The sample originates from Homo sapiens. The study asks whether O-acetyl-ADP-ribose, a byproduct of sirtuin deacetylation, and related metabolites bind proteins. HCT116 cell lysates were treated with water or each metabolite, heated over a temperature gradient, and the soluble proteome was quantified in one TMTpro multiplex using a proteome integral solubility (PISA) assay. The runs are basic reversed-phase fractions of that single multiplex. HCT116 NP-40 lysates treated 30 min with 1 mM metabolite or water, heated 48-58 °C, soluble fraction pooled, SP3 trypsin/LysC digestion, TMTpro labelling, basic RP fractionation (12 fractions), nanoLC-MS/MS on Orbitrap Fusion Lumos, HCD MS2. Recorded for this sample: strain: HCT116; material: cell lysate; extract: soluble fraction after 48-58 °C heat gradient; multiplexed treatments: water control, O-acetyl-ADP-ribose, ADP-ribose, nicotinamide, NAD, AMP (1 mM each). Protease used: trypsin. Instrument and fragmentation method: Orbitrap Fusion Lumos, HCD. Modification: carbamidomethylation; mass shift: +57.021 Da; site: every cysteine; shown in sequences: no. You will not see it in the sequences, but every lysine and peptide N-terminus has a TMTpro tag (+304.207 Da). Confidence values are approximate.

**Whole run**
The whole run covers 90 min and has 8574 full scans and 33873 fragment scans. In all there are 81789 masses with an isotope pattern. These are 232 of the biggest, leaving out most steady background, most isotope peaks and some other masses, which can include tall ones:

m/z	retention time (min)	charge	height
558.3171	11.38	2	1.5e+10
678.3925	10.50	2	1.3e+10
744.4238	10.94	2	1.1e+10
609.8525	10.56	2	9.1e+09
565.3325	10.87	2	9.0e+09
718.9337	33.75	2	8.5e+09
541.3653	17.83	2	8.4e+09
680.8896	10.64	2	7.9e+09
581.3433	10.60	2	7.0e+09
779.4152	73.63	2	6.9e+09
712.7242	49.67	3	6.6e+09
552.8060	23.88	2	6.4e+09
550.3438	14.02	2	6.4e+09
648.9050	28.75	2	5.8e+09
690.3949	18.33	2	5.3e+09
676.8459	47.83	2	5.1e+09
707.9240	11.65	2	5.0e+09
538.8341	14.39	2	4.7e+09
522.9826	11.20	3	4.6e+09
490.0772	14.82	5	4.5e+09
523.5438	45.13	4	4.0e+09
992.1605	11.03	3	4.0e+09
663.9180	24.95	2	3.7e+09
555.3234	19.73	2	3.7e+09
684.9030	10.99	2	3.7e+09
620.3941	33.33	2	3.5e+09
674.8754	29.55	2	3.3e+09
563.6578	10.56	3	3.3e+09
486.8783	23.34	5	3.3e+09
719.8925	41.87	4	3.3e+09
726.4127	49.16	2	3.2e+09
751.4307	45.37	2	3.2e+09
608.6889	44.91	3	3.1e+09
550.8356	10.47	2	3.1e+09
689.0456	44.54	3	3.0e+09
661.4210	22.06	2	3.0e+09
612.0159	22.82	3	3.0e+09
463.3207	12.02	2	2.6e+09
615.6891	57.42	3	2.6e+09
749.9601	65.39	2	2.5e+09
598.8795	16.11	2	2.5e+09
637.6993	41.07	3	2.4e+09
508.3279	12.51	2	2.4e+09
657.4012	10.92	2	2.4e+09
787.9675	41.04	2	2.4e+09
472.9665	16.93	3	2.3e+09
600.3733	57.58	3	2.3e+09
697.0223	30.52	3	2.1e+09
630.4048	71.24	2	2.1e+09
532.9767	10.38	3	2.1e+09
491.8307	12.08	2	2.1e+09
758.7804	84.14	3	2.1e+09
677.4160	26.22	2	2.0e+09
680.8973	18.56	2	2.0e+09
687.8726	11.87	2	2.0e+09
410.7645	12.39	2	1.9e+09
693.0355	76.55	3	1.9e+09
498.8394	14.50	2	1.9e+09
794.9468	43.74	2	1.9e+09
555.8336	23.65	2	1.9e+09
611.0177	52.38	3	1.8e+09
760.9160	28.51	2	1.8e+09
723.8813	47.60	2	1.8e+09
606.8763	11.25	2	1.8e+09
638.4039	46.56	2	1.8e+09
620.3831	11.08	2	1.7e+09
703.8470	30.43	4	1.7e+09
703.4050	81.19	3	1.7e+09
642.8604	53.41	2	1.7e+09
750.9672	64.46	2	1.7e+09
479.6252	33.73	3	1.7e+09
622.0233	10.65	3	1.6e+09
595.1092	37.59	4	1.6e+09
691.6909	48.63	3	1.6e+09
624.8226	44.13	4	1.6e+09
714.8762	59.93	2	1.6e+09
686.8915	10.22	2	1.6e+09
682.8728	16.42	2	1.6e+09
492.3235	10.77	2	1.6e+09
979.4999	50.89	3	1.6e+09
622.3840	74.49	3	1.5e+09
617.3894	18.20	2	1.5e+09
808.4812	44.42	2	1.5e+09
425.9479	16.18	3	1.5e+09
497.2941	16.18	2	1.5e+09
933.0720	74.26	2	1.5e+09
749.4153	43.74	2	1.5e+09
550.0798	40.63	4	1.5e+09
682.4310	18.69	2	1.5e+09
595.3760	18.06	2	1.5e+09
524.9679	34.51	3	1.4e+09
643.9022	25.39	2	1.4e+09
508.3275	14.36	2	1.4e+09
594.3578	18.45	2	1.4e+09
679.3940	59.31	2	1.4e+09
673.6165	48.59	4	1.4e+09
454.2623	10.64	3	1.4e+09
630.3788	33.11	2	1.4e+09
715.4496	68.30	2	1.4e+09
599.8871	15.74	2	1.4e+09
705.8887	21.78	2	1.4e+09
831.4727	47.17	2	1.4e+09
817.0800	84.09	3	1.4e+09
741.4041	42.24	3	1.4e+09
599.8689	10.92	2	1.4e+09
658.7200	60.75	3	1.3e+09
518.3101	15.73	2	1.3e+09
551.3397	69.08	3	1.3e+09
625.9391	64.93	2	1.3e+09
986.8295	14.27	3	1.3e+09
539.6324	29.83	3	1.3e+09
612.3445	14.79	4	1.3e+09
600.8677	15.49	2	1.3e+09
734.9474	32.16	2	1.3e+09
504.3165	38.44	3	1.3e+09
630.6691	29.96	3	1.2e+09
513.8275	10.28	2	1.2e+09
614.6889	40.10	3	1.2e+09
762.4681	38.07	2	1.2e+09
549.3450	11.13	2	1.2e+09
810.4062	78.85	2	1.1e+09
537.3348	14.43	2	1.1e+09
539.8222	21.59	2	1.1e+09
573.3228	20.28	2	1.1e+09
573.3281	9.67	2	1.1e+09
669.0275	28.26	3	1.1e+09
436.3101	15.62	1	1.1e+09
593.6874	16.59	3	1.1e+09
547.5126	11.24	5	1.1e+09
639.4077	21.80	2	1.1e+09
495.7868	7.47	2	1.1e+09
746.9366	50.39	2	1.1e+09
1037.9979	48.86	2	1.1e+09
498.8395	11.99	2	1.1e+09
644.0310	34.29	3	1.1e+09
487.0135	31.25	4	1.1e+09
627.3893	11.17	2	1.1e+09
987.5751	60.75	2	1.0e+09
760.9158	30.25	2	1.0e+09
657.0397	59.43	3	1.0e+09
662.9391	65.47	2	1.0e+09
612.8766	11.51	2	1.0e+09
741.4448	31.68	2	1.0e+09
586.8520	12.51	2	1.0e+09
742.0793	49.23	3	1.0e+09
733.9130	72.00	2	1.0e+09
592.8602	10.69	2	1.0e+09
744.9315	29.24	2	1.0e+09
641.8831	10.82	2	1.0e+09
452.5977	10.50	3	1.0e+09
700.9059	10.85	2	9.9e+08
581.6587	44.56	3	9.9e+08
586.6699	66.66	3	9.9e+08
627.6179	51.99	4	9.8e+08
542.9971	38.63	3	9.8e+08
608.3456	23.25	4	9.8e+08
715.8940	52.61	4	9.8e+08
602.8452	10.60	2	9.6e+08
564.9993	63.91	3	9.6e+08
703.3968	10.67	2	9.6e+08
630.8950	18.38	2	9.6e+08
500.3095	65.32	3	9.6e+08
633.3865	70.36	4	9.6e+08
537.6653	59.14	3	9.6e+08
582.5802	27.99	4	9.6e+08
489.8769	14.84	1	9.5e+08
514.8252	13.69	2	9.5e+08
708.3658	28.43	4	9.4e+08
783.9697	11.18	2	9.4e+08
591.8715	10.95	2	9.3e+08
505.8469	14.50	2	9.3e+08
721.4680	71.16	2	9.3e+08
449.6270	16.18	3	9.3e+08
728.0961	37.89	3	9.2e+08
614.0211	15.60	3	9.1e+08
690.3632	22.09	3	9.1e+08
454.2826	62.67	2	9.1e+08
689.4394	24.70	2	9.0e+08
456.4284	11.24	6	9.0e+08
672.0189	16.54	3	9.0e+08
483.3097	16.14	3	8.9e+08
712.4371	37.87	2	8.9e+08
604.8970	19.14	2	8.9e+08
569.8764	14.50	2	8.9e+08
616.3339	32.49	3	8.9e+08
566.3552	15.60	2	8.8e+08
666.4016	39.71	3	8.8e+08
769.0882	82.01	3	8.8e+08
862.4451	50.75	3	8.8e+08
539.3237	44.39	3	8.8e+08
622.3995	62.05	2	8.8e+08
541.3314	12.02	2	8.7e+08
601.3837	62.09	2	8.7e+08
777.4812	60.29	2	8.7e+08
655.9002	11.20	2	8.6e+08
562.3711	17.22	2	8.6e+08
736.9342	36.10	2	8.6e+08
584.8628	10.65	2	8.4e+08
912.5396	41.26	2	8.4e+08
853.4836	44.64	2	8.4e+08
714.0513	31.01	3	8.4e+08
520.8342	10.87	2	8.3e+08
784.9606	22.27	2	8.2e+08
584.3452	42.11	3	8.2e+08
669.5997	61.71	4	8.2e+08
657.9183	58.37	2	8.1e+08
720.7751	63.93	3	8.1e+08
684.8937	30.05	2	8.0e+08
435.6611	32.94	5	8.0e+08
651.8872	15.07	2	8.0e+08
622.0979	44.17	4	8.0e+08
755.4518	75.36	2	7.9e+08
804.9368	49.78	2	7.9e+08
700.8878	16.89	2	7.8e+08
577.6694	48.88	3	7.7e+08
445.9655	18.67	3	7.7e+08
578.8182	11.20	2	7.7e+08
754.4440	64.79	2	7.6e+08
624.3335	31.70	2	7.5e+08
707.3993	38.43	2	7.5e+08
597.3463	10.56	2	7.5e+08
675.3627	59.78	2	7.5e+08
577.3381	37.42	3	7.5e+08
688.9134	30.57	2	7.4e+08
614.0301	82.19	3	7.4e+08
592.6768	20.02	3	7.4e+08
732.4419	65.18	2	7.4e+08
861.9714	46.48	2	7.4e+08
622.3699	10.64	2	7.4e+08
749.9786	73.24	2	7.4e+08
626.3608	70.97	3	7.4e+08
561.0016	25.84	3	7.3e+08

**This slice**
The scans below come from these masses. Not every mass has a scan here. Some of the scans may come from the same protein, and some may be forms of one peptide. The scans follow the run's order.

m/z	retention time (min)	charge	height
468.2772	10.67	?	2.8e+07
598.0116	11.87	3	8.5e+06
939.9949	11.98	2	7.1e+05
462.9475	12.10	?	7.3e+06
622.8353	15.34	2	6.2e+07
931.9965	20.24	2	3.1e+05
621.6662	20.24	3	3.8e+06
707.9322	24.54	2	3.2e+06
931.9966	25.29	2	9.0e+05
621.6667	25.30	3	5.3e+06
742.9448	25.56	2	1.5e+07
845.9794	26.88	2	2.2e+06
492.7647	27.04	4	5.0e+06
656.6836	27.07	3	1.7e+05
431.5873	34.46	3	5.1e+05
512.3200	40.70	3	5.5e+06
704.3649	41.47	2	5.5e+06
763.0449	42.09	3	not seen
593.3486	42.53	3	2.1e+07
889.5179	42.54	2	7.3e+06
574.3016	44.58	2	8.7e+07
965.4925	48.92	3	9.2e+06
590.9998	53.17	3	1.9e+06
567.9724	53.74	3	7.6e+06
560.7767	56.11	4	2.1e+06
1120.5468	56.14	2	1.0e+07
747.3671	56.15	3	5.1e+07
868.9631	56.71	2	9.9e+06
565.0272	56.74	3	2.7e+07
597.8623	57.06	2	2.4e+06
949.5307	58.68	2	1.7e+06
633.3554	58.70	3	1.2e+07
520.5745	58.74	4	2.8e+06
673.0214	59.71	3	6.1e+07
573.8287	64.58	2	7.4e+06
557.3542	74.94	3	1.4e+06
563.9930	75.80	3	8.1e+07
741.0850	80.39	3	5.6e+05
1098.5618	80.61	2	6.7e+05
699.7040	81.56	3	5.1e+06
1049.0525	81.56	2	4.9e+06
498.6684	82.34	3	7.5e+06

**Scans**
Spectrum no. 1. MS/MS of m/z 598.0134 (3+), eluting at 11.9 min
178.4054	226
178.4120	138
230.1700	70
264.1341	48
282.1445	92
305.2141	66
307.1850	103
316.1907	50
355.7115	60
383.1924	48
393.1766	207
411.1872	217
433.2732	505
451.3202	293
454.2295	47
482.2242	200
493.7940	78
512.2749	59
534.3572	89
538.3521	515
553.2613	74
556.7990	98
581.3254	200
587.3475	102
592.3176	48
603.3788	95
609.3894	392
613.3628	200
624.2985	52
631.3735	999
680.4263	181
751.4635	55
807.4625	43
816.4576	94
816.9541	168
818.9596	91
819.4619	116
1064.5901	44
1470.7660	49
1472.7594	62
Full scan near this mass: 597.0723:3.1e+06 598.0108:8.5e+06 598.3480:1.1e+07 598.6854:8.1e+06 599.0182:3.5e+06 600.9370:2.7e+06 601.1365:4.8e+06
Possible identities:
1. QPTPPSEAAASK (prob. 90%)
From: Kinectin (KTN1, Q86UP2)
Assignments: [(451.32, "y1"), (538.35, "y2"), (609.39, "y3"), (680.43, "y4"), (751.46, "y5"), (1064.59, "y8"), (581.33, "y9 2+"), (433.27, "b1"), (631.37, "b3"), (613.36, "b3-H2O"), (807.46, "b5-H2O"), (603.38, "a3"), (264.13, "int. PPS-H2O"), (282.14, "int. PPS"), (383.19, "int. TPPS"), (411.19, "int. PPSE"), (482.22, "int. PPSEA"), (553.26, "int. PPSEAA"), (305.21, "whole tag")]

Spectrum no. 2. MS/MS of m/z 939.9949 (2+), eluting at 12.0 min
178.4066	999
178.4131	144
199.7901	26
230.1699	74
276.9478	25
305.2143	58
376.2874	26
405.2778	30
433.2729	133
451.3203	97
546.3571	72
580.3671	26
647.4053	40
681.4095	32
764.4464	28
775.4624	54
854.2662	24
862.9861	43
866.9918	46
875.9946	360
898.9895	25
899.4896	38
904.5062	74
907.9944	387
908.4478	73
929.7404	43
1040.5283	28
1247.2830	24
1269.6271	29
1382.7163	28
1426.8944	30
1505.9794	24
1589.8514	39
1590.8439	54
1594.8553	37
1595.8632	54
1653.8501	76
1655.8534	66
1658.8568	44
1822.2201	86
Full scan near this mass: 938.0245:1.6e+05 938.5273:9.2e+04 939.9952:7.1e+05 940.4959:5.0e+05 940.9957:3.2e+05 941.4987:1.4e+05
Possible identities:
1. QLTQEM(ox)M(ox)TEK (prob. 99%)
From: Kinectin (KTN1, Q86UP2)
Assignments: [(451.32, "y1"), (580.37, "y2"), (681.41, "y3"), (433.27, "b1"), (546.36, "b2"), (647.41, "b3"), (775.46, "b4"), (904.51, "b5"), (764.45, "y4-CH4SO"), (1040.53, "y6-CH4SO"), (1269.63, "y8-CH4SO"), (1382.72, "y9-CH4SO"), (405.28, "a1"), (907.99, "prec-CH4SO 2+"), (305.21, "whole tag")]

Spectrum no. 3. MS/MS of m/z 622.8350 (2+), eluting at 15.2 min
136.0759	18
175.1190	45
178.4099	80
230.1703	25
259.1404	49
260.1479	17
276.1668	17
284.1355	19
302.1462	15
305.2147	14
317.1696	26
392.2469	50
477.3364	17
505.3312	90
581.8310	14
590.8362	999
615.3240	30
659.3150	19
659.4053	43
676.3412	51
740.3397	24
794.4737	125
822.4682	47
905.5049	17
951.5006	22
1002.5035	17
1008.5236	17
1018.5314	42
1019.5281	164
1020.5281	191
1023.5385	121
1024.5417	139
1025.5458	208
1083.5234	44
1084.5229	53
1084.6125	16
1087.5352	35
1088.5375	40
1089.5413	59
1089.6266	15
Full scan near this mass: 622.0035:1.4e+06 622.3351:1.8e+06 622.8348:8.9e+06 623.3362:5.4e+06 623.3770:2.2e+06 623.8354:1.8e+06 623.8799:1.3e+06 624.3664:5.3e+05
Possible identities:
1. SLPGYM(ox)TR (prob. 90%)
From: Isocitrate dehydrogenase [NAD] subunit beta, mitochondrial (IDH3B, O43837)
Assignments: [(175.12, "y1"), (276.17, "y2"), (740.34, "y6"), (392.25, "b1"), (505.33, "b2"), (659.41, "b4"), (822.47, "b5"), (259.14, "y2-NH3"), (676.34, "y6-CH4SO"), (905.50, "b6-CH4SO"), (951.50, "b6-H2O"), (477.34, "a2"), (794.47, "a5"), (590.84, "prec-CH4SO 2+"), (136.08, "immonium Y"), (305.21, "whole tag")]

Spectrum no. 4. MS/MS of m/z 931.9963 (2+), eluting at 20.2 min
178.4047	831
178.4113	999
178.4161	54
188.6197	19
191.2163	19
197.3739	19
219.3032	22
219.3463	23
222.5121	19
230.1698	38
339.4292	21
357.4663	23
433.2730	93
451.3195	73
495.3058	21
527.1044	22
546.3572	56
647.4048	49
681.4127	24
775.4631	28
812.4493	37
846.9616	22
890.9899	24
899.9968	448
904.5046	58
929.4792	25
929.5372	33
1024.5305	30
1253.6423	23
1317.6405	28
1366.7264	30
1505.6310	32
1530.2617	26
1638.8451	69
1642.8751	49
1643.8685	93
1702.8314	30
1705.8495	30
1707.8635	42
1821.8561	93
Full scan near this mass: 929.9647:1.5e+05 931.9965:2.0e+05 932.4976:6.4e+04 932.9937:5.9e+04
Compared with scan 2, the neutral mass is about 16.00 Da lighter. Recurring here: scan 2's b1, b2, b3, b4, b5, y1 and y3.
Possible identities:
1. QLTQEM(ox)MTEK (prob. 85%)
From: Kinectin (KTN1, Q86UP2)
Assignments: [(451.32, "y1"), (681.41, "y3"), (812.45, "y4"), (1317.64, "y8"), (433.27, "b1"), (546.36, "b2"), (647.40, "b3"), (775.46, "b4"), (904.50, "b5"), (1024.53, "y6-CH4SO"), (1253.64, "y8-CH4SO"), (1366.73, "y9-CH4SO"), (900.00, "prec-CH4SO 2+")]

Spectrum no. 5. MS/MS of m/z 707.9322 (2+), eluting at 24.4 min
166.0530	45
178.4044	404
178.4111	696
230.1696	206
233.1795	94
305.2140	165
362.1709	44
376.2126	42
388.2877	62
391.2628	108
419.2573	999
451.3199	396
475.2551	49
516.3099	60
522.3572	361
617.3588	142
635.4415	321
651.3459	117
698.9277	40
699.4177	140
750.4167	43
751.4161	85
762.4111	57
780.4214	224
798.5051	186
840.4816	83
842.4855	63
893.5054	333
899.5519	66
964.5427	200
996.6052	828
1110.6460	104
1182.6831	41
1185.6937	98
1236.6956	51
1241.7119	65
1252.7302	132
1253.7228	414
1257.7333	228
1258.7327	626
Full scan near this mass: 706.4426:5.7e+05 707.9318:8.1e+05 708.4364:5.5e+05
Possible identities:
1. NPTYLAK (prob. 99%)
From: Ras GTPase-activating-like protein IQGAP1 (IQGAP1, P46940)
Assignments: [(451.32, "y1"), (522.36, "y2"), (635.44, "y3"), (798.51, "y4"), (899.55, "y5"), (996.61, "y6"), (419.26, "b1"), (516.31, "b2"), (617.36, "b3"), (780.42, "b4"), (893.51, "b5"), (964.54, "b6"), (762.41, "b4-H2O"), (391.26, "a1"), (698.93, "prec-H2O 2+"), (699.42, "prec-NH3 2+"), (362.17, "int. PTY"), (475.26, "int. PTYL"), (305.21, "whole tag")]

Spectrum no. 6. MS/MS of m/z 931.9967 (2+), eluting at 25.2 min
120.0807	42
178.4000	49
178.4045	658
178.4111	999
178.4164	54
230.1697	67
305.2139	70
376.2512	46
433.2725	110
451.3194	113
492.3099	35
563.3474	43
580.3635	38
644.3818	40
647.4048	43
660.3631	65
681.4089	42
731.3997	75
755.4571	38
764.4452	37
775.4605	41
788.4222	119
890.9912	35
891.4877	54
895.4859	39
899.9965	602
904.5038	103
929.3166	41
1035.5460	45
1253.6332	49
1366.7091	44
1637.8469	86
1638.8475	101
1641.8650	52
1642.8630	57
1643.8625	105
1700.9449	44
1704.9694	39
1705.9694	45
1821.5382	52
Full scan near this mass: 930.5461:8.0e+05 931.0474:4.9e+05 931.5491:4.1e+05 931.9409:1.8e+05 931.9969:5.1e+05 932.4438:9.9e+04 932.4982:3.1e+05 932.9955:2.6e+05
Same precursor as scan 4, but 5 min later. A modification may sit on another residue here, which would move the fragments between the two sites. The peaks in common include scan 4's b1, b3, b4, b5, y1 and y3.
Possible identities:
1. QLTQEMM(ox)TEK (prob. 85%)
From: Kinectin (KTN1, Q86UP2)
Assignments: [(451.32, "y1"), (580.36, "y2"), (681.41, "y3"), (433.27, "b1"), (647.40, "b3"), (775.46, "b4"), (904.50, "b5"), (1035.55, "b6"), (764.45, "y4-CH4SO"), (895.49, "y5-CH4SO"), (1253.63, "y8-CH4SO"), (900.00, "prec-CH4SO 2+"), (305.21, "whole tag")]

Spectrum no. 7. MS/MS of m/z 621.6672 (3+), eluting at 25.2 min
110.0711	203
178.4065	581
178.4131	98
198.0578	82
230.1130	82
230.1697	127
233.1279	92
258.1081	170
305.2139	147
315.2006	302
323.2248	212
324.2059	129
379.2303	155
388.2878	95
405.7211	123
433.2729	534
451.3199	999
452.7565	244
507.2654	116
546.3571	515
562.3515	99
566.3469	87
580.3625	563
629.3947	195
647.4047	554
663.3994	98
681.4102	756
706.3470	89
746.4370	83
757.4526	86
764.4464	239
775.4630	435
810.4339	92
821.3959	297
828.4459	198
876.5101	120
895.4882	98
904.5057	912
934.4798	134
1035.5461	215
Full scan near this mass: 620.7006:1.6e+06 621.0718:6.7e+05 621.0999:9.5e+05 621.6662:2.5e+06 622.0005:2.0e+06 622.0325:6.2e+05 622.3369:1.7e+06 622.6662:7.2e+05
The same neutral mass as scan 6, at another charge and at about the same time. Shared peaks include that scan's b1, b3, b4, b5, b6, y1, y2 and y3.
Possible identities:
1. QLTQEMM(ox)TEK (prob. 99%)
From: Kinectin (KTN1, Q86UP2)
Assignments: [(451.32, "y1"), (580.36, "y2"), (681.41, "y3"), (828.45, "y4"), (433.27, "b1"), (546.36, "b2"), (647.40, "b3"), (775.46, "b4"), (904.51, "b5"), (1035.55, "b6"), (562.35, "y2-H2O"), (663.40, "y3-H2O"), (764.45, "y4-CH4SO"), (810.43, "y4-H2O"), (405.72, "y4-H2O 2+"), (895.49, "y5-CH4SO"), (629.39, "b3-H2O"), (757.45, "b4-H2O"), (876.51, "a5"), (230.11, "int. TQ"), (258.11, "int. QE"), (305.21, "whole tag")]

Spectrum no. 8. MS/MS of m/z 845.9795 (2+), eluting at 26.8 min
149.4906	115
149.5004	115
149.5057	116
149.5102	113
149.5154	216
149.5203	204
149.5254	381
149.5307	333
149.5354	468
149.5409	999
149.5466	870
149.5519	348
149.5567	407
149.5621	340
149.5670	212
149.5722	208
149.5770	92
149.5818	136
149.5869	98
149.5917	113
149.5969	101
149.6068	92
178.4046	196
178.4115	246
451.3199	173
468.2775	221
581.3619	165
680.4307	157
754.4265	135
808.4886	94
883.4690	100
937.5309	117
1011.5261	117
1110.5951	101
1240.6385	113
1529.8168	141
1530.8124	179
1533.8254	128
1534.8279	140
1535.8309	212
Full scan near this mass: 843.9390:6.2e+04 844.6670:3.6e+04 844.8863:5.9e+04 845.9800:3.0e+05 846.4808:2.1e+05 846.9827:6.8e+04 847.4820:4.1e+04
Possible identities:
1. YLVQESTDK (prob. 99%)
From: Rab3 GTPase-activating protein catalytic subunit (RAB3GAP1, Q15042)
Assignments: [(451.32, "y1"), (754.43, "y4"), (883.47, "y5"), (1011.53, "y6"), (1110.60, "y7"), (468.28, "b1"), (581.36, "b2"), (680.43, "b3"), (808.49, "b4"), (937.53, "b5"), (1240.64, "b8")]

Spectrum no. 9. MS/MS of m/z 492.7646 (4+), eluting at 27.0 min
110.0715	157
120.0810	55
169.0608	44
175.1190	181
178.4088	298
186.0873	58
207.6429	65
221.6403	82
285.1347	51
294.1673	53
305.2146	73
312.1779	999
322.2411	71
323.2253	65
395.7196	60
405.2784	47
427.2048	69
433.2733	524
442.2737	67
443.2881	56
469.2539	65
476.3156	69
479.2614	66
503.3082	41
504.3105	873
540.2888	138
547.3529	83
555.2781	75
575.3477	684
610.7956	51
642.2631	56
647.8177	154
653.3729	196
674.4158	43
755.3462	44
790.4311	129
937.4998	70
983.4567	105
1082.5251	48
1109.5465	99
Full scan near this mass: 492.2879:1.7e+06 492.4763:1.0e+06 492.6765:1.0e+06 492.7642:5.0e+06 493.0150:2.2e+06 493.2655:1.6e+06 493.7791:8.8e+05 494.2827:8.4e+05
Possible identities:
1. QAAVGQGDFHLLDHR (prob. 99%)
From: Protein SCO2 homolog, mitochondrial (SCO2, O43819)
Assignments: [(175.12, "y1"), (312.18, "y2"), (427.20, "y3"), (540.29, "y4"), (653.37, "y5"), (790.43, "y6"), (395.72, "y6 2+"), (937.50, "y7"), (469.25, "y7 2+"), (1109.55, "y9"), (555.28, "y9 2+"), (647.82, "y11 2+"), (433.27, "b1"), (504.31, "b2"), (575.35, "b3"), (674.42, "b4"), (294.17, "y2-H2O"), (610.80, "y10-NH3 2+"), (405.28, "a1"), (476.32, "a2"), (547.35, "a3"), (186.09, "int. GQ"), (285.13, "int. FH"), (479.26, "int. HLLD"), (110.07, "immonium H"), (120.08, "immonium F"), (305.21, "whole tag")]

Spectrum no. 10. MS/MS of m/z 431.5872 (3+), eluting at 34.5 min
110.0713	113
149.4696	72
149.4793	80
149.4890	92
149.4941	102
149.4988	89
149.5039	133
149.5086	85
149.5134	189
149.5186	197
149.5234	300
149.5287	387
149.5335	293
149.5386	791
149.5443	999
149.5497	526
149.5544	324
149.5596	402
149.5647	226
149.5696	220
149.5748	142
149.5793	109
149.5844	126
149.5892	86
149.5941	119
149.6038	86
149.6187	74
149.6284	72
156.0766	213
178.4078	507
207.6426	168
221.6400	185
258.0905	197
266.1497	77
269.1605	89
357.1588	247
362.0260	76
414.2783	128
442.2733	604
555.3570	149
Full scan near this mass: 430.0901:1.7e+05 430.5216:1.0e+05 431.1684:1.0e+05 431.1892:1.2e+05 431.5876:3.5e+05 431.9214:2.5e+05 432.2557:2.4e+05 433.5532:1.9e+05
Possible identities:
1. HLLPCVIH (prob. 90%)
From: Rab3 GTPase-activating protein catalytic subunit (RAB3GAP1, Q15042)
Assignments: [(156.08, "y1"), (269.16, "y2"), (442.27, "b1"), (221.64, "b1 2+"), (555.36, "b2"), (414.28, "a1"), (110.07, "immonium H")]

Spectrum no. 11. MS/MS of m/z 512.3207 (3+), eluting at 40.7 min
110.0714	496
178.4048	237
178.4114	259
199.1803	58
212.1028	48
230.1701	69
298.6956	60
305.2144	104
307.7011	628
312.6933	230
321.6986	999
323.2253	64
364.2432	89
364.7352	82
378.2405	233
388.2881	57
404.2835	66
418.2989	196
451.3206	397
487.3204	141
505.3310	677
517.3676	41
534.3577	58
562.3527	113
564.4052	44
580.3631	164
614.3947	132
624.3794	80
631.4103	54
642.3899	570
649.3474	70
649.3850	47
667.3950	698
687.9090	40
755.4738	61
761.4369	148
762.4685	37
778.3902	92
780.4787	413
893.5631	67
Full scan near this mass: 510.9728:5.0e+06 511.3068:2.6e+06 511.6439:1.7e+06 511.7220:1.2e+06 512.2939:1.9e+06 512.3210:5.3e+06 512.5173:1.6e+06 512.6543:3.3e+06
Possible identities:
1. LSHLLSEK (prob. 99%)
From: FAST kinase domain-containing protein 4 (TBRG4, Q969Z0)
Assignments: [(451.32, "y1"), (580.36, "y2"), (667.40, "y3"), (780.48, "y4"), (893.56, "y5"), (418.30, "b1"), (505.33, "b2"), (642.39, "b3"), (321.70, "b3 2+"), (755.47, "b4"), (378.24, "b4 2+"), (562.35, "y2-H2O"), (649.39, "y3-H2O"), (762.47, "y4-H2O"), (487.32, "b2-H2O"), (624.38, "b3-H2O"), (312.69, "b3-H2O 2+"), (614.39, "a3"), (110.07, "immonium H"), (305.21, "whole tag")]

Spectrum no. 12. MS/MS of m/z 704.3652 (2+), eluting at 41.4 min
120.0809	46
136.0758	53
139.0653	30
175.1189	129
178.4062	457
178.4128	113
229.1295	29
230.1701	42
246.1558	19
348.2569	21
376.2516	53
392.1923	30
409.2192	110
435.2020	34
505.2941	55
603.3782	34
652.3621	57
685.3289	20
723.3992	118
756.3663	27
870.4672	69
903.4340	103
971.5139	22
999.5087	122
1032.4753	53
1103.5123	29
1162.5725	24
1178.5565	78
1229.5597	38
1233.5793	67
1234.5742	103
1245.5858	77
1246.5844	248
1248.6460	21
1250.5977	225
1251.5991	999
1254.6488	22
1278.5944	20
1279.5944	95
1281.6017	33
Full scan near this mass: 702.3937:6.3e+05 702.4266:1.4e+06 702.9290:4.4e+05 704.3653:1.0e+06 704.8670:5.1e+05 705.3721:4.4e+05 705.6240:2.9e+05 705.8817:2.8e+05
Possible identities:
1. AEFAFEYAR (prob. 99%)
From: Isocitrate dehydrogenase [NAD] subunit alpha, mitochondrial (IDH3A, P50213)
Assignments: [(175.12, "y1"), (246.16, "y2"), (409.22, "y3"), (685.33, "y5"), (756.37, "y6"), (903.43, "y7"), (1032.48, "y8"), (376.25, "b1"), (505.29, "b2"), (652.36, "b3"), (723.40, "b4"), (870.47, "b5"), (999.51, "b6"), (1162.57, "b7"), (229.13, "y2-NH3"), (392.19, "y3-NH3"), (348.26, "a1"), (971.51, "a6"), (120.08, "immonium F"), (136.08, "immonium Y")]

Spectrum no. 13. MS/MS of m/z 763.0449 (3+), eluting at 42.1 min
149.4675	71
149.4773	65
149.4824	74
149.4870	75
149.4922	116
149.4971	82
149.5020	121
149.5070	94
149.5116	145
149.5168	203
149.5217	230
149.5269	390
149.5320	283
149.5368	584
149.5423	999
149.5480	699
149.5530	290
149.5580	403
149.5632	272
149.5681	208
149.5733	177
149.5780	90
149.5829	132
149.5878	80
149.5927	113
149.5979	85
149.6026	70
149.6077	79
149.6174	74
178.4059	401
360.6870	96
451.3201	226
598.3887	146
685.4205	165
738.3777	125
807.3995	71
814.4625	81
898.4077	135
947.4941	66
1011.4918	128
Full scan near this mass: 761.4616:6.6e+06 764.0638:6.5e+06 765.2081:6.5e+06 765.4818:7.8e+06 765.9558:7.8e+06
Possible identities:
1. M(ox)QSACLLSDM(ox)ESFK (prob. 90%)
From: Rab3 GTPase-activating protein catalytic subunit (RAB3GAP1, Q15042)
Assignments: [(451.32, "y1"), (598.39, "y2"), (685.42, "y3"), (814.46, "y4"), (738.38, "b4"), (898.41, "b5"), (1011.49, "b6"), (947.49, "b6-CH4SO")]

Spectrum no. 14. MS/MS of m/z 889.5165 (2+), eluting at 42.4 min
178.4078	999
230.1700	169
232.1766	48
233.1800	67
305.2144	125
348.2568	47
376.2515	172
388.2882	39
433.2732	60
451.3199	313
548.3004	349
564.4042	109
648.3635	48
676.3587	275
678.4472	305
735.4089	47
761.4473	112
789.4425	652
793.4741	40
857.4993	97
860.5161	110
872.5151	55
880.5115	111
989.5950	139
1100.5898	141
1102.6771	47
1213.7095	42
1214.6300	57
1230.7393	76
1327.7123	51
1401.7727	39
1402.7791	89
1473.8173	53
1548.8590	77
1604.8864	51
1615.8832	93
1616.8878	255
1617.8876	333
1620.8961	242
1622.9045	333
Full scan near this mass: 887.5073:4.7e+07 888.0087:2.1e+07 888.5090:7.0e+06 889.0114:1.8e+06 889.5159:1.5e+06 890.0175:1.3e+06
Possible identities:
1. AGDQLVPDNLK (prob. 99%)
From: Rab3 GTPase-activating protein catalytic subunit (RAB3GAP1, Q15042)
Assignments: [(451.32, "y1"), (564.40, "y2"), (678.45, "y3"), (793.47, "y4"), (989.60, "y6"), (1102.68, "y7"), (1230.74, "y8"), (1402.78, "y10"), (376.25, "b1"), (433.27, "b2"), (548.30, "b3"), (676.36, "b4"), (789.44, "b5"), (1100.59, "b8"), (1214.63, "b9"), (1327.71, "b10"), (872.52, "y5-H2O"), (1213.71, "y8-NH3"), (348.26, "a1"), (648.36, "a4"), (761.45, "a5"), (880.51, "prec-H2O 2+"), (305.21, "whole tag")]

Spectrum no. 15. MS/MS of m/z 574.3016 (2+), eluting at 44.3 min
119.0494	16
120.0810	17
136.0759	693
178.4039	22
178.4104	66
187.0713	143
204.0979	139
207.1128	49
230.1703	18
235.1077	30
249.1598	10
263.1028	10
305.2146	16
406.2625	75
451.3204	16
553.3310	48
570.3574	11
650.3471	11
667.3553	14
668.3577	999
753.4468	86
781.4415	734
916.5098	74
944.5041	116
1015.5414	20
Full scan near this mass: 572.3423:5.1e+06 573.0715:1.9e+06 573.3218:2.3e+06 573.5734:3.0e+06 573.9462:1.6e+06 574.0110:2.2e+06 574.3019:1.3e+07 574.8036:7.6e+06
Possible identities:
1. TFDLYAN (prob. 99%)
From: Isocitrate dehydrogenase [NAD] subunit alpha, mitochondrial (IDH3A, P50213)
Assignments: [(204.10, "y2"), (406.26, "b1"), (553.33, "b2"), (668.36, "b3"), (781.44, "b4"), (944.50, "b5"), (1015.54, "b6"), (187.07, "y2-NH3"), (650.35, "b3-H2O"), (753.45, "a4"), (916.51, "a5"), (207.11, "int. YA-CO"), (235.11, "int. YA"), (263.10, "int. FD"), (120.08, "immonium F"), (136.08, "immonium Y"), (305.21, "whole tag")]

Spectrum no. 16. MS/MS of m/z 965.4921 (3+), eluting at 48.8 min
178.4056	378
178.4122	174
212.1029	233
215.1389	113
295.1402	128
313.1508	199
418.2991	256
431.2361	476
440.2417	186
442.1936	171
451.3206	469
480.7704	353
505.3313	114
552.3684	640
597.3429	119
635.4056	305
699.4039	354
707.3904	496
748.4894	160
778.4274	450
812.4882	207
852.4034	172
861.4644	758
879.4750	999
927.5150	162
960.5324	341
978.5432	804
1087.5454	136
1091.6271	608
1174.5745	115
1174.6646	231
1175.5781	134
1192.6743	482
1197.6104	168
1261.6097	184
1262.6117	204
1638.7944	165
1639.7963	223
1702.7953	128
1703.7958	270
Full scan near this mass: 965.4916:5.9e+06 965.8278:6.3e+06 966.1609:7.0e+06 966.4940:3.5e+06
Possible identities:
1. LSSDATVLTPNTESSCDLM(ox)TK (prob. 99%)
From: AP-1 complex-associated regulatory protein (AP1AR, Q63HQ0)
Assignments: [(451.32, "y1"), (552.37, "y2"), (699.40, "y3"), (812.49, "y4"), (927.52, "y5"), (1087.55, "y6"), (1174.57, "y7"), (1261.61, "y8"), (1702.80, "y12"), (418.30, "b1"), (505.33, "b2"), (707.39, "b4"), (778.43, "b5"), (879.48, "b6"), (978.54, "b7"), (1091.63, "b8"), (1192.67, "b9"), (635.41, "y3-CH4SO"), (748.49, "y4-CH4SO"), (1197.61, "y8-CH4SO"), (1638.79, "y12-CH4SO"), (861.46, "b6-H2O"), (960.53, "b7-H2O"), (1174.66, "b9-H2O"), (212.10, "int. PN"), (215.14, "int. LT"), (295.14, "int. TPN-H2O"), (313.15, "int. TPN"), (442.19, "int. PNTE"), (1175.58, "y7 isotope"), (1262.61, "y8 isotope"), (1639.80, "y12-CH4SO isotope")]

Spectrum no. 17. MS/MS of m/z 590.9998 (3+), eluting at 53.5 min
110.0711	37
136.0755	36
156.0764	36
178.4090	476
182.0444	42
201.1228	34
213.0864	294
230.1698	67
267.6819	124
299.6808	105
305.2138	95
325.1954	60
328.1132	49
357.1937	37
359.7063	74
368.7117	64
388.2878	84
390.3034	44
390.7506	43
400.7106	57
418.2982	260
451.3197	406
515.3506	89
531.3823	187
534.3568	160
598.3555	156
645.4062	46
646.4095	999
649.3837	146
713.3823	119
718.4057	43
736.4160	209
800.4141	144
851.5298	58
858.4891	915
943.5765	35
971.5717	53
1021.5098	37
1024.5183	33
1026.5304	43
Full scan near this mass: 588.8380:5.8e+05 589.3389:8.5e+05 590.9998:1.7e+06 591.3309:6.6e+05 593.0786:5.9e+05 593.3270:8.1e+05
Possible identities:
1. LLDPDLSDM(ox)K (prob. 99%)
From: Kynurenine--oxoglutarate transaminase 3 (KYAT3, Q6YP21)
Assignments: [(451.32, "y1"), (598.36, "y2"), (299.68, "y2 2+"), (713.38, "y3"), (357.19, "y3 2+"), (800.41, "y4"), (400.71, "y4 2+"), (418.30, "b1"), (531.38, "b2"), (646.41, "b3"), (858.49, "b5"), (971.57, "b6"), (534.36, "y2-CH4SO"), (267.68, "y2-CH4SO 2+"), (649.38, "y3-CH4SO"), (325.20, "y3-CH4SO 2+"), (736.42, "y4-CH4SO"), (368.71, "y4-CH4SO 2+"), (390.30, "a1"), (943.58, "a6"), (201.12, "int. LS"), (213.09, "int. DP"), (328.11, "int. DPD"), (305.21, "whole tag")]

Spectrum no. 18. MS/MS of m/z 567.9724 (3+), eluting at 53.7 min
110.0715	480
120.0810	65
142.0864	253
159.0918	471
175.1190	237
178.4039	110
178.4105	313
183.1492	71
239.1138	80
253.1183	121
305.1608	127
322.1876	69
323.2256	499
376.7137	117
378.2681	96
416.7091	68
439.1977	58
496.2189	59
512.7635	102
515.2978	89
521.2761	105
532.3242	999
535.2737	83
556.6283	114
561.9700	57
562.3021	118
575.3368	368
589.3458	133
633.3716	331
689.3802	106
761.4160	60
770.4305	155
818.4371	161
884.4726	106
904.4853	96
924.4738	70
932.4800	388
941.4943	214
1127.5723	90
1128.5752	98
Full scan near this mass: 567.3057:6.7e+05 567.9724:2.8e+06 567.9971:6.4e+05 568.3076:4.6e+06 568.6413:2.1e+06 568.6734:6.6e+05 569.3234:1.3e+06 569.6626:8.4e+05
Possible identities: unknown

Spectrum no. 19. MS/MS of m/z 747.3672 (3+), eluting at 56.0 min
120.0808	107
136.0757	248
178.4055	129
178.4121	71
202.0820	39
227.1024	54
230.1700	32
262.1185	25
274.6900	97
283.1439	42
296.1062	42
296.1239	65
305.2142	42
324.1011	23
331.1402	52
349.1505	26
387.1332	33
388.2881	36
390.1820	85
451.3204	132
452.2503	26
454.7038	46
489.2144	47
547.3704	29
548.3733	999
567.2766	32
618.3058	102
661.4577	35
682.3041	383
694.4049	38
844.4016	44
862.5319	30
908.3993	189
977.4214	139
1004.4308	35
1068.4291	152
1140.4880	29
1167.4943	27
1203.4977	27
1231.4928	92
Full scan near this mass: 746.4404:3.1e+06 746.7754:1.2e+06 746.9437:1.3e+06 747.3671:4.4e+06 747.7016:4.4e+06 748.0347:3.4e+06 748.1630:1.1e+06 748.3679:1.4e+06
Possible identities:
1. M(ox)DDPECYFNSLPK (prob. 99%)
From: Kynurenine--oxoglutarate transaminase 3 (KYAT3, Q6YP21)
Assignments: [(451.32, "y1"), (548.37, "y2"), (274.69, "y2 2+"), (661.46, "y3"), (862.53, "y5"), (452.25, "b1"), (567.28, "b2"), (682.30, "b3"), (908.40, "b5"), (1068.43, "b6"), (1231.49, "b7"), (618.31, "b3-CH4SO"), (844.40, "b5-CH4SO"), (1004.43, "b6-CH4SO"), (1167.49, "b7-CH4SO"), (1203.50, "a7"), (202.08, "int. NS"), (227.10, "int. PE"), (262.12, "int. FN"), (296.11, "int. CY-CO"), (324.10, "int. CY"), (331.14, "int. FNS-H2O"), (349.15, "int. FNS"), (387.13, "int. PEC"), (120.08, "immonium F"), (136.08, "immonium Y"), (305.21, "whole tag")]

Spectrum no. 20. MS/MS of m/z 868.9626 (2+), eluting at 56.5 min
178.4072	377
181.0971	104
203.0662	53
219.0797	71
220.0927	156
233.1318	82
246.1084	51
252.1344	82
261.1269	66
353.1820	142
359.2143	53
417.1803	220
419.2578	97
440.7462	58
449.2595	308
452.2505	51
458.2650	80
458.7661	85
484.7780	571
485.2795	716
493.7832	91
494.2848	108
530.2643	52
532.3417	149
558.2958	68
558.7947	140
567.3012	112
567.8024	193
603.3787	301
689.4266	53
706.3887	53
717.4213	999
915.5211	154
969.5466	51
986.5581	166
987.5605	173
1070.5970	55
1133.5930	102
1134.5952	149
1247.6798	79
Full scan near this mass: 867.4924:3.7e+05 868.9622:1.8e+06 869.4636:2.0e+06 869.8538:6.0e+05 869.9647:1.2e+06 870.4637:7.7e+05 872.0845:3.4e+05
Possible identities:
1. NIANPTAM(ox)LLSASN (prob. 99%)
From: Isocitrate dehydrogenase [NAD] subunit beta, mitochondrial (IDH3B, O43837)
Assignments: [(220.09, "y2"), (419.26, "b1"), (532.34, "b2"), (603.38, "b3"), (717.42, "b4"), (915.52, "b6"), (986.56, "b7"), (1133.59, "b8"), (203.07, "y2-NH3"), (689.43, "a4"), (246.11, "int. SAS"), (417.18, "int. PTAM(ox)"), (530.26, "int. PTAM(ox)L"), (987.56, "b7 isotope")]

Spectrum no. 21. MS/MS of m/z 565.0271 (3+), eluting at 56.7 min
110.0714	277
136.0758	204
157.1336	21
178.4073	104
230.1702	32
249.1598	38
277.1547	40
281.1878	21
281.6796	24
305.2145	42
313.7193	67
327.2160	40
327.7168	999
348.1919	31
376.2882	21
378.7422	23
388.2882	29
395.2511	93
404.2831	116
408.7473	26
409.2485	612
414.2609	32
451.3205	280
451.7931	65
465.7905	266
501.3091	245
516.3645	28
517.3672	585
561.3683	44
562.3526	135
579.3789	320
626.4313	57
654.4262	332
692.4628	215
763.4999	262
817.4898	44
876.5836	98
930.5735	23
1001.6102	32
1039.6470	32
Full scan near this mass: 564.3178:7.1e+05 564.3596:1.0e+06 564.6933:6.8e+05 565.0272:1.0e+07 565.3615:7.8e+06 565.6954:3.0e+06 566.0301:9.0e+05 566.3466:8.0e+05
Possible identities:
1. VLHYLAIQK (prob. 99%)
From: Rab3 GTPase-activating protein catalytic subunit (RAB3GAP1, Q15042)
Assignments: [(451.32, "y1"), (579.38, "y2"), (692.46, "y3"), (763.50, "y4"), (876.58, "y5"), (1039.65, "y6"), (404.28, "b1"), (517.37, "b2"), (654.43, "b3"), (327.72, "b3 2+"), (817.49, "b4"), (409.25, "b4 2+"), (930.57, "b5"), (465.79, "b5 2+"), (1001.61, "b6"), (501.31, "b6 2+"), (561.37, "y2-H2O"), (562.35, "y2-NH3"), (281.68, "y2-NH3 2+"), (376.29, "a1"), (626.43, "a3"), (249.16, "int. YL-CO"), (277.15, "int. YL"), (348.19, "int. YLA"), (110.07, "immonium H"), (136.08, "immonium Y"), (305.21, "whole tag")]

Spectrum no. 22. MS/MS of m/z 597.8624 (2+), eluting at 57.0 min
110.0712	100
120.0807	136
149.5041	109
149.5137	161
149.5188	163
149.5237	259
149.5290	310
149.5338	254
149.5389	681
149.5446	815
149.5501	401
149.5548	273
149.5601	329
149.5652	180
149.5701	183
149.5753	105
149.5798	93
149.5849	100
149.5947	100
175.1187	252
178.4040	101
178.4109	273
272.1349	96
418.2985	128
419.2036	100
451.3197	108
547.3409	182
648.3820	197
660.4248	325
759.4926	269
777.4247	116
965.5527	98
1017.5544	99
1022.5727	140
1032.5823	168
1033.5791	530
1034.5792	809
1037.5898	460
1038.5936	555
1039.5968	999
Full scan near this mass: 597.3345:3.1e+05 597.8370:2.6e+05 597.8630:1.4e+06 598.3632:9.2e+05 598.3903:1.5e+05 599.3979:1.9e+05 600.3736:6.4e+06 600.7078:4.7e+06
Possible identities:
1. IELVFNR (prob. 99%)
From: Ubiquitin carboxyl-terminal hydrolase 38 (USP38, Q8NB14)
Assignments: [(175.12, "y1"), (648.38, "y5"), (777.42, "y6"), (418.30, "b1"), (547.34, "b2"), (660.42, "b3"), (759.49, "b4"), (272.13, "y2-NH3"), (419.20, "y3-NH3"), (120.08, "immonium F")]

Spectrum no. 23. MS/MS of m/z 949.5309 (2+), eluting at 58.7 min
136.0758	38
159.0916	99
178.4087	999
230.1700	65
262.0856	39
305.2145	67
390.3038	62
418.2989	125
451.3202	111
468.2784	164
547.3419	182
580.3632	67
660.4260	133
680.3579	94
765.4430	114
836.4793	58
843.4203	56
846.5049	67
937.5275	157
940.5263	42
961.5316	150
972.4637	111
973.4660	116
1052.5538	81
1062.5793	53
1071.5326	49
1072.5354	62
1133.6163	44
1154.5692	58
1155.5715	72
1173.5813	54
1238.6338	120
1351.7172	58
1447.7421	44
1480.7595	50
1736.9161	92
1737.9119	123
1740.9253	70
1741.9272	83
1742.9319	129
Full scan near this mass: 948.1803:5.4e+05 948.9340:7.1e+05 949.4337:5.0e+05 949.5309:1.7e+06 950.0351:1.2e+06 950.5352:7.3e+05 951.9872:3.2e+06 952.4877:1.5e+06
Possible identities:
1. LEIWDTAGQEK (prob. 99%)
From: Ras-related protein Rab-17 (RAB17, Q9H0T7)
Assignments: [(451.32, "y1"), (580.36, "y2"), (765.44, "y4"), (836.48, "y5"), (937.53, "y6"), (1052.55, "y7"), (1238.63, "y8"), (1351.72, "y9"), (1480.76, "y10"), (418.30, "b1"), (547.34, "b2"), (660.43, "b3"), (846.50, "b4"), (961.53, "b5"), (1062.58, "b6"), (1133.62, "b7"), (1447.74, "b10"), (390.30, "a1"), (940.53, "prec-H2O 2+"), (159.09, "immonium W"), (305.21, "whole tag")]

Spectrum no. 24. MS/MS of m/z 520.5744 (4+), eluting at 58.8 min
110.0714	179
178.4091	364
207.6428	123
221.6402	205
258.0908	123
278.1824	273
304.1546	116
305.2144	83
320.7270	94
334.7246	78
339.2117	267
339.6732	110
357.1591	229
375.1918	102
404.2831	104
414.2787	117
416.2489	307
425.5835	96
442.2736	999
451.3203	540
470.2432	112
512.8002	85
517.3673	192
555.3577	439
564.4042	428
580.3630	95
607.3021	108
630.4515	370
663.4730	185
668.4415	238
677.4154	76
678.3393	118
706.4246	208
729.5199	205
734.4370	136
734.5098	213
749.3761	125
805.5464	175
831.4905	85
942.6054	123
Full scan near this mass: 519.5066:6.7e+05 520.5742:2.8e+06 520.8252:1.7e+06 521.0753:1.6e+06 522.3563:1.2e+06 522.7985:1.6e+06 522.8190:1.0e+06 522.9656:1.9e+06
Relative to scan 10, the neutral mass is about 786.53 Da heavier. Recurring here: scan 10's b1, b1 2+ and b2. Shifted by that mass: scan 10's y1 to 942.61 (y6 here).
Possible identities:
1. HLLPCVIHAAVLK (prob. 99%)
From: Rab3 GTPase-activating protein catalytic subunit (RAB3GAP1, Q15042)
Assignments: [(451.32, "y1"), (564.40, "y2"), (663.47, "y3"), (734.51, "y4"), (805.55, "y5"), (942.61, "y6"), (706.42, "y10 2+"), (442.27, "b1"), (221.64, "b1 2+"), (555.36, "b2"), (278.18, "b2 2+"), (668.44, "b3"), (334.72, "b3 2+"), (512.80, "b6 2+"), (425.58, "b8 3+"), (414.28, "a1"), (258.09, "int. PC"), (357.16, "int. PCV"), (470.24, "int. LPCV"), (607.30, "int. PCVIH"), (678.34, "int. PCVIHA"), (110.07, "immonium H"), (305.21, "whole tag")]

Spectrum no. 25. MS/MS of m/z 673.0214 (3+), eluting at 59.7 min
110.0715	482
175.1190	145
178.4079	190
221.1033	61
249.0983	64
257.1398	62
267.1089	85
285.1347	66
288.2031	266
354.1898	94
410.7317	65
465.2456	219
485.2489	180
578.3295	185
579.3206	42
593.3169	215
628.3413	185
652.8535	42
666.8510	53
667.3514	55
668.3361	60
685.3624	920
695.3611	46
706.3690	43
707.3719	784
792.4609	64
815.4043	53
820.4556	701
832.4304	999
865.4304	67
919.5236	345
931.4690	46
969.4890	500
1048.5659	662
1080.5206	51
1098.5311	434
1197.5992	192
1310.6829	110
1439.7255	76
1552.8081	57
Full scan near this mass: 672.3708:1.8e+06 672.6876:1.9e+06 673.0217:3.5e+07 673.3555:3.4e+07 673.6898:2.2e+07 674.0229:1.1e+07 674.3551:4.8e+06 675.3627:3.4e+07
Possible identities:
1. CLELVEHFGPNELR (prob. 99%)
From: FAST kinase domain-containing protein 4 (TBRG4, Q969Z0)
Assignments: [(175.12, "y1"), (288.20, "y2"), (628.34, "y5"), (685.36, "y6"), (832.43, "y7"), (969.49, "y8"), (485.25, "y8 2+"), (1098.53, "y9"), (1197.60, "y10"), (1310.68, "y11"), (1439.73, "y12"), (1552.81, "y13"), (465.25, "b1"), (578.33, "b2"), (707.37, "b3"), (820.46, "b4"), (919.52, "b5"), (1048.57, "b6"), (593.32, "b7 2+"), (666.85, "b8 2+"), (695.36, "b9 2+"), (865.43, "b12 2+"), (257.14, "y4-H2O 2+"), (668.34, "y6-NH3"), (815.40, "y7-NH3"), (1080.52, "y9-H2O"), (792.46, "a4"), (667.35, "prec-NH3 3+"), (249.10, "int. EH-H2O"), (267.11, "int. EH"), (285.13, "int. HF"), (110.07, "immonium H")]

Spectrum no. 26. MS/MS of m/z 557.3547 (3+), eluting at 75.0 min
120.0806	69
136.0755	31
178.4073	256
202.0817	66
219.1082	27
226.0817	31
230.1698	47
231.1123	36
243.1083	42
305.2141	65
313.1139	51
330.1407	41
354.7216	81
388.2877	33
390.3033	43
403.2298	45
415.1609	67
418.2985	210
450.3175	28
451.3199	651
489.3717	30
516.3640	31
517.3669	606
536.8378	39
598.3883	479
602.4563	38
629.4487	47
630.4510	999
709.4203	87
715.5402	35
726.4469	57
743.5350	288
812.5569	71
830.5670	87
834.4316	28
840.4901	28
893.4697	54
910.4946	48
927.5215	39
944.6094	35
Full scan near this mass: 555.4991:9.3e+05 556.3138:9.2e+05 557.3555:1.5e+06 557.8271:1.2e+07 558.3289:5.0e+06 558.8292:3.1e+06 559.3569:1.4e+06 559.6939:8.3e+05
Possible identities:
1. LVLISNQFK (prob. 99%)
From: Exportin-5 (XPO5, Q9HAV4)
Assignments: [(451.32, "y1"), (598.39, "y2"), (726.45, "y3"), (840.49, "y4"), (927.52, "y5"), (418.30, "b1"), (517.37, "b2"), (630.45, "b3"), (743.54, "b4"), (830.57, "b5"), (944.61, "b6"), (709.42, "y3-NH3"), (910.49, "y5-NH3"), (812.56, "b5-H2O"), (390.30, "a1"), (489.37, "a2"), (602.46, "a3"), (715.54, "a4"), (202.08, "int. SN"), (243.11, "int. NQ"), (330.14, "int. SNQ"), (120.08, "immonium F"), (305.21, "whole tag")]

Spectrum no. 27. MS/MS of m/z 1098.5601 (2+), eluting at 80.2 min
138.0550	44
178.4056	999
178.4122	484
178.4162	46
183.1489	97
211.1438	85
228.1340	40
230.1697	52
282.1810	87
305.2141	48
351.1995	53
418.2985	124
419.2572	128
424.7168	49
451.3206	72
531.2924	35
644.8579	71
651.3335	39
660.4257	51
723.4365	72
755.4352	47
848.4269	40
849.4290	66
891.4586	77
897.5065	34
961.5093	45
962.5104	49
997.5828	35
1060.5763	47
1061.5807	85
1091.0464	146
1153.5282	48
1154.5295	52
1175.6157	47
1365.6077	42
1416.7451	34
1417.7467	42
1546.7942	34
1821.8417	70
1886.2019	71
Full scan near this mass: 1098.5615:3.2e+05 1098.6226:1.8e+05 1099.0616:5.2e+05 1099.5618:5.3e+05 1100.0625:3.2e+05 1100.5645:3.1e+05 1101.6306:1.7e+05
Possible identities:
1. NPNAM(ox)LVNLEEPLASTY (prob. 90%)
From: Ras GTPase-activating-like protein IQGAP1 (IQGAP1, P46940)
Assignments: [(651.33, "y6"), (419.26, "b1"), (848.43, "b5"), (961.51, "b6"), (1060.58, "b7"), (1416.75, "b10"), (897.51, "b6-CH4SO"), (305.21, "whole tag"), (962.51, "b6 isotope"), (1417.75, "b10 isotope")]

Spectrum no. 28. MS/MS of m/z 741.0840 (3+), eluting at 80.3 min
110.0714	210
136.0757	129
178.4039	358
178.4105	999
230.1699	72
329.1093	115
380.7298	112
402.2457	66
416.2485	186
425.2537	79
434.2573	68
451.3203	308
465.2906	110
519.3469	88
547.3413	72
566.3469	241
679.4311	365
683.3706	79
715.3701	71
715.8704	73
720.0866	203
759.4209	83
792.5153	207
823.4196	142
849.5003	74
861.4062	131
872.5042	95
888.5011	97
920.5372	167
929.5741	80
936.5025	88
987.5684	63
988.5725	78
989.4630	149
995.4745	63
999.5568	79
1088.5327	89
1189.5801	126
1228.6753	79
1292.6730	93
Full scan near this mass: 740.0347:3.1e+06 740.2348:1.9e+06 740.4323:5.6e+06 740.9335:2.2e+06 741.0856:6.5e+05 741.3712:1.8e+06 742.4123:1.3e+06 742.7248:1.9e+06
Possible identities:
1. EIM(ox)EILNEHLLDK (prob. 99%)
From: WASH complex subunit 4 (WASHC4, Q2M389)
Assignments: [(451.32, "y1"), (566.35, "y2"), (679.43, "y3"), (792.52, "y4"), (929.57, "y5"), (465.29, "y5 2+"), (434.26, "b1"), (547.34, "b2"), (823.42, "b4"), (936.50, "b5"), (1292.67, "b8"), (715.37, "b9 2+"), (759.42, "b4-CH4SO"), (872.50, "b5-CH4SO"), (1228.68, "b8-CH4SO"), (519.35, "a2"), (110.07, "immonium H"), (715.87, "b9 2+ isotope")]

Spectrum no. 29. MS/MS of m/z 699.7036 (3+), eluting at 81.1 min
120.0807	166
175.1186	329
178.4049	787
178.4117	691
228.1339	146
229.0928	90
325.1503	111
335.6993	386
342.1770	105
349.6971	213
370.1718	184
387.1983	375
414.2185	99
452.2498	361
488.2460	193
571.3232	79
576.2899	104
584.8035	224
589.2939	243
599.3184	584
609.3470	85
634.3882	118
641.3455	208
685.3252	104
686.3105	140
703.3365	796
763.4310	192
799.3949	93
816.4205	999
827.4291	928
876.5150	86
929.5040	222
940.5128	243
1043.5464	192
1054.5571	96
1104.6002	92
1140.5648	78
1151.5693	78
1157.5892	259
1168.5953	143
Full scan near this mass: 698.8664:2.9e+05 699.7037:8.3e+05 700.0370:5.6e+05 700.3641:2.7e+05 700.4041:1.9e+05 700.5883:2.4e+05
Possible identities:
1. M(ox)FVELNNLLNTTPDR (prob. 99%)
From: Elongator complex protein 6 (ELP6, Q0PNE2)
Assignments: [(175.12, "y1"), (387.20, "y3"), (488.25, "y4"), (589.29, "y5"), (703.34, "y6"), (816.42, "y7"), (929.50, "y8"), (1043.55, "y9"), (1157.59, "y10"), (452.25, "b1"), (599.32, "b2"), (827.43, "b4"), (940.51, "b5"), (1054.56, "b6"), (1168.60, "b7"), (370.17, "y3-NH3"), (685.33, "y6-H2O"), (686.31, "y6-NH3"), (799.39, "y7-NH3"), (1140.56, "y10-NH3"), (634.39, "b3-CH4SO"), (763.43, "b4-CH4SO"), (876.52, "b5-CH4SO"), (1104.60, "b7-CH4SO"), (1151.57, "b7-NH3"), (571.32, "a2"), (228.13, "int. LN"), (229.09, "int. NN"), (342.18, "int. LNN"), (120.08, "immonium F")]

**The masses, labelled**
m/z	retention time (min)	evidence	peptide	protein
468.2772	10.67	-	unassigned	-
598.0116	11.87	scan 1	QPTPPSEAAASK	KTN1
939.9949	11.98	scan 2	QLTQEM(ox)M(ox)TEK	KTN1
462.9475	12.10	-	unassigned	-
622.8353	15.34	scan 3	SLPGYM(ox)TR	IDH3B
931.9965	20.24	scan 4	QLTQEM(ox)MTEK	KTN1
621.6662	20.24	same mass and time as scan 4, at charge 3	QLTQEM(ox)MTEK	KTN1
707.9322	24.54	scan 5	NPTYLAK	IQGAP1
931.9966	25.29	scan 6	QLTQEMM(ox)TEK	KTN1
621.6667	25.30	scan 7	QLTQEMM(ox)TEK	KTN1
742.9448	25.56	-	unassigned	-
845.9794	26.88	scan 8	YLVQESTDK	RAB3GAP1
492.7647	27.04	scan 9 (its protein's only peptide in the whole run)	QAAVGQGDFHLLDHR	SCO2 (rests on one peptide)
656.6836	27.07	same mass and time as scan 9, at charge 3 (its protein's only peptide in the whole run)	QAAVGQGDFHLLDHR	SCO2 (rests on one peptide)
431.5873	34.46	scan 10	HLLPCVIH	RAB3GAP1
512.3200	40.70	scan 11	LSHLLSEK	TBRG4
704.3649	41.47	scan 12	AEFAFEYAR	IDH3A
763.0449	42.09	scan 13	M(ox)QSACLLSDM(ox)ESFK	RAB3GAP1
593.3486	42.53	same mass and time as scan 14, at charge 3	AGDQLVPDNLK	RAB3GAP1
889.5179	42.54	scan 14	AGDQLVPDNLK	RAB3GAP1
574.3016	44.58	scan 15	TFDLYAN	IDH3A
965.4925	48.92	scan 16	LSSDATVLTPNTESSCDLM(ox)TK	AP1AR
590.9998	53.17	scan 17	LLDPDLSDM(ox)K	KYAT3
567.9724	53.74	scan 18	unassigned	-
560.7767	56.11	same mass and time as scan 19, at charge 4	M(ox)DDPECYFNSLPK	KYAT3
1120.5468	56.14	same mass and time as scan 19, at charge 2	M(ox)DDPECYFNSLPK	KYAT3
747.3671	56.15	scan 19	M(ox)DDPECYFNSLPK	KYAT3
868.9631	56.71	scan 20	NIANPTAM(ox)LLSASN	IDH3B
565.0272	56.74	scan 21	VLHYLAIQK	RAB3GAP1
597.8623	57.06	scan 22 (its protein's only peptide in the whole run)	IELVFNR	USP38 (rests on one peptide)
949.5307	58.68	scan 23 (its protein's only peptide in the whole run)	LEIWDTAGQEK	RAB17 (rests on one peptide)
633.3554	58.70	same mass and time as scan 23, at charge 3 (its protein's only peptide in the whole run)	LEIWDTAGQEK	RAB17 (rests on one peptide)
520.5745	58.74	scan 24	HLLPCVIHAAVLK	RAB3GAP1
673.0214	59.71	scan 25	CLELVEHFGPNELR	TBRG4
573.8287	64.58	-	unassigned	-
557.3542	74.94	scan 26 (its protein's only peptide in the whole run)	LVLISNQFK	XPO5 (rests on one peptide)
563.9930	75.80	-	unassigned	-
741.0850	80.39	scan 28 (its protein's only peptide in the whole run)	EIM(ox)EILNEHLLDK	WASHC4 (rests on one peptide)
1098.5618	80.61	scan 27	NPNAM(ox)LVNLEEPLASTY	IQGAP1
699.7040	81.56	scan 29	M(ox)FVELNNLLNTTPDR	ELP6
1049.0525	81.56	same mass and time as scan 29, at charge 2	M(ox)FVELNNLLNTTPDR	ELP6
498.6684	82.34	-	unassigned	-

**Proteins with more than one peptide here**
- Scans 1, 2, 4, 6 and 7: 2 peptides of Kinectin (KTN1, Q86UP2). These scans cover residues 151-162 and 357-366 of its 1357 residues.
- Scans 3 and 20: 2 peptides of Isocitrate dehydrogenase [NAD] subunit beta, mitochondrial (IDH3B, O43837). These scans cover residues 147-154 and 318-331 of its 385 residues.
- Scans 5 and 27: 2 peptides of Ras GTPase-activating-like protein IQGAP1 (IQGAP1, P46940). These scans cover residues 242-258 and 982-988 of its 1657 residues.
- Scans 8, 10, 13, 14, 21 and 24: 6 peptides of Rab3 GTPase-activating protein catalytic subunit (RAB3GAP1, Q15042). These scans cover residues 78-86, 552-562, 674-687, 764-772 and 779-791 of its 981 residues.
- Scans 11 and 25: 2 peptides of FAST kinase domain-containing protein 4 (TBRG4, Q969Z0). These scans cover residues 107-114 and 246-259 of its 631 residues.
- Scans 12 and 15: 2 peptides of Isocitrate dehydrogenase [NAD] subunit alpha, mitochondrial (IDH3A, P50213). These scans cover residues 117-123 and 180-188 of its 366 residues.
- Scans 17 and 19: 2 peptides of Kynurenine--oxoglutarate transaminase 3 (KYAT3, Q6YP21). These scans cover residues 332-344 and 379-388 of its 454 residues.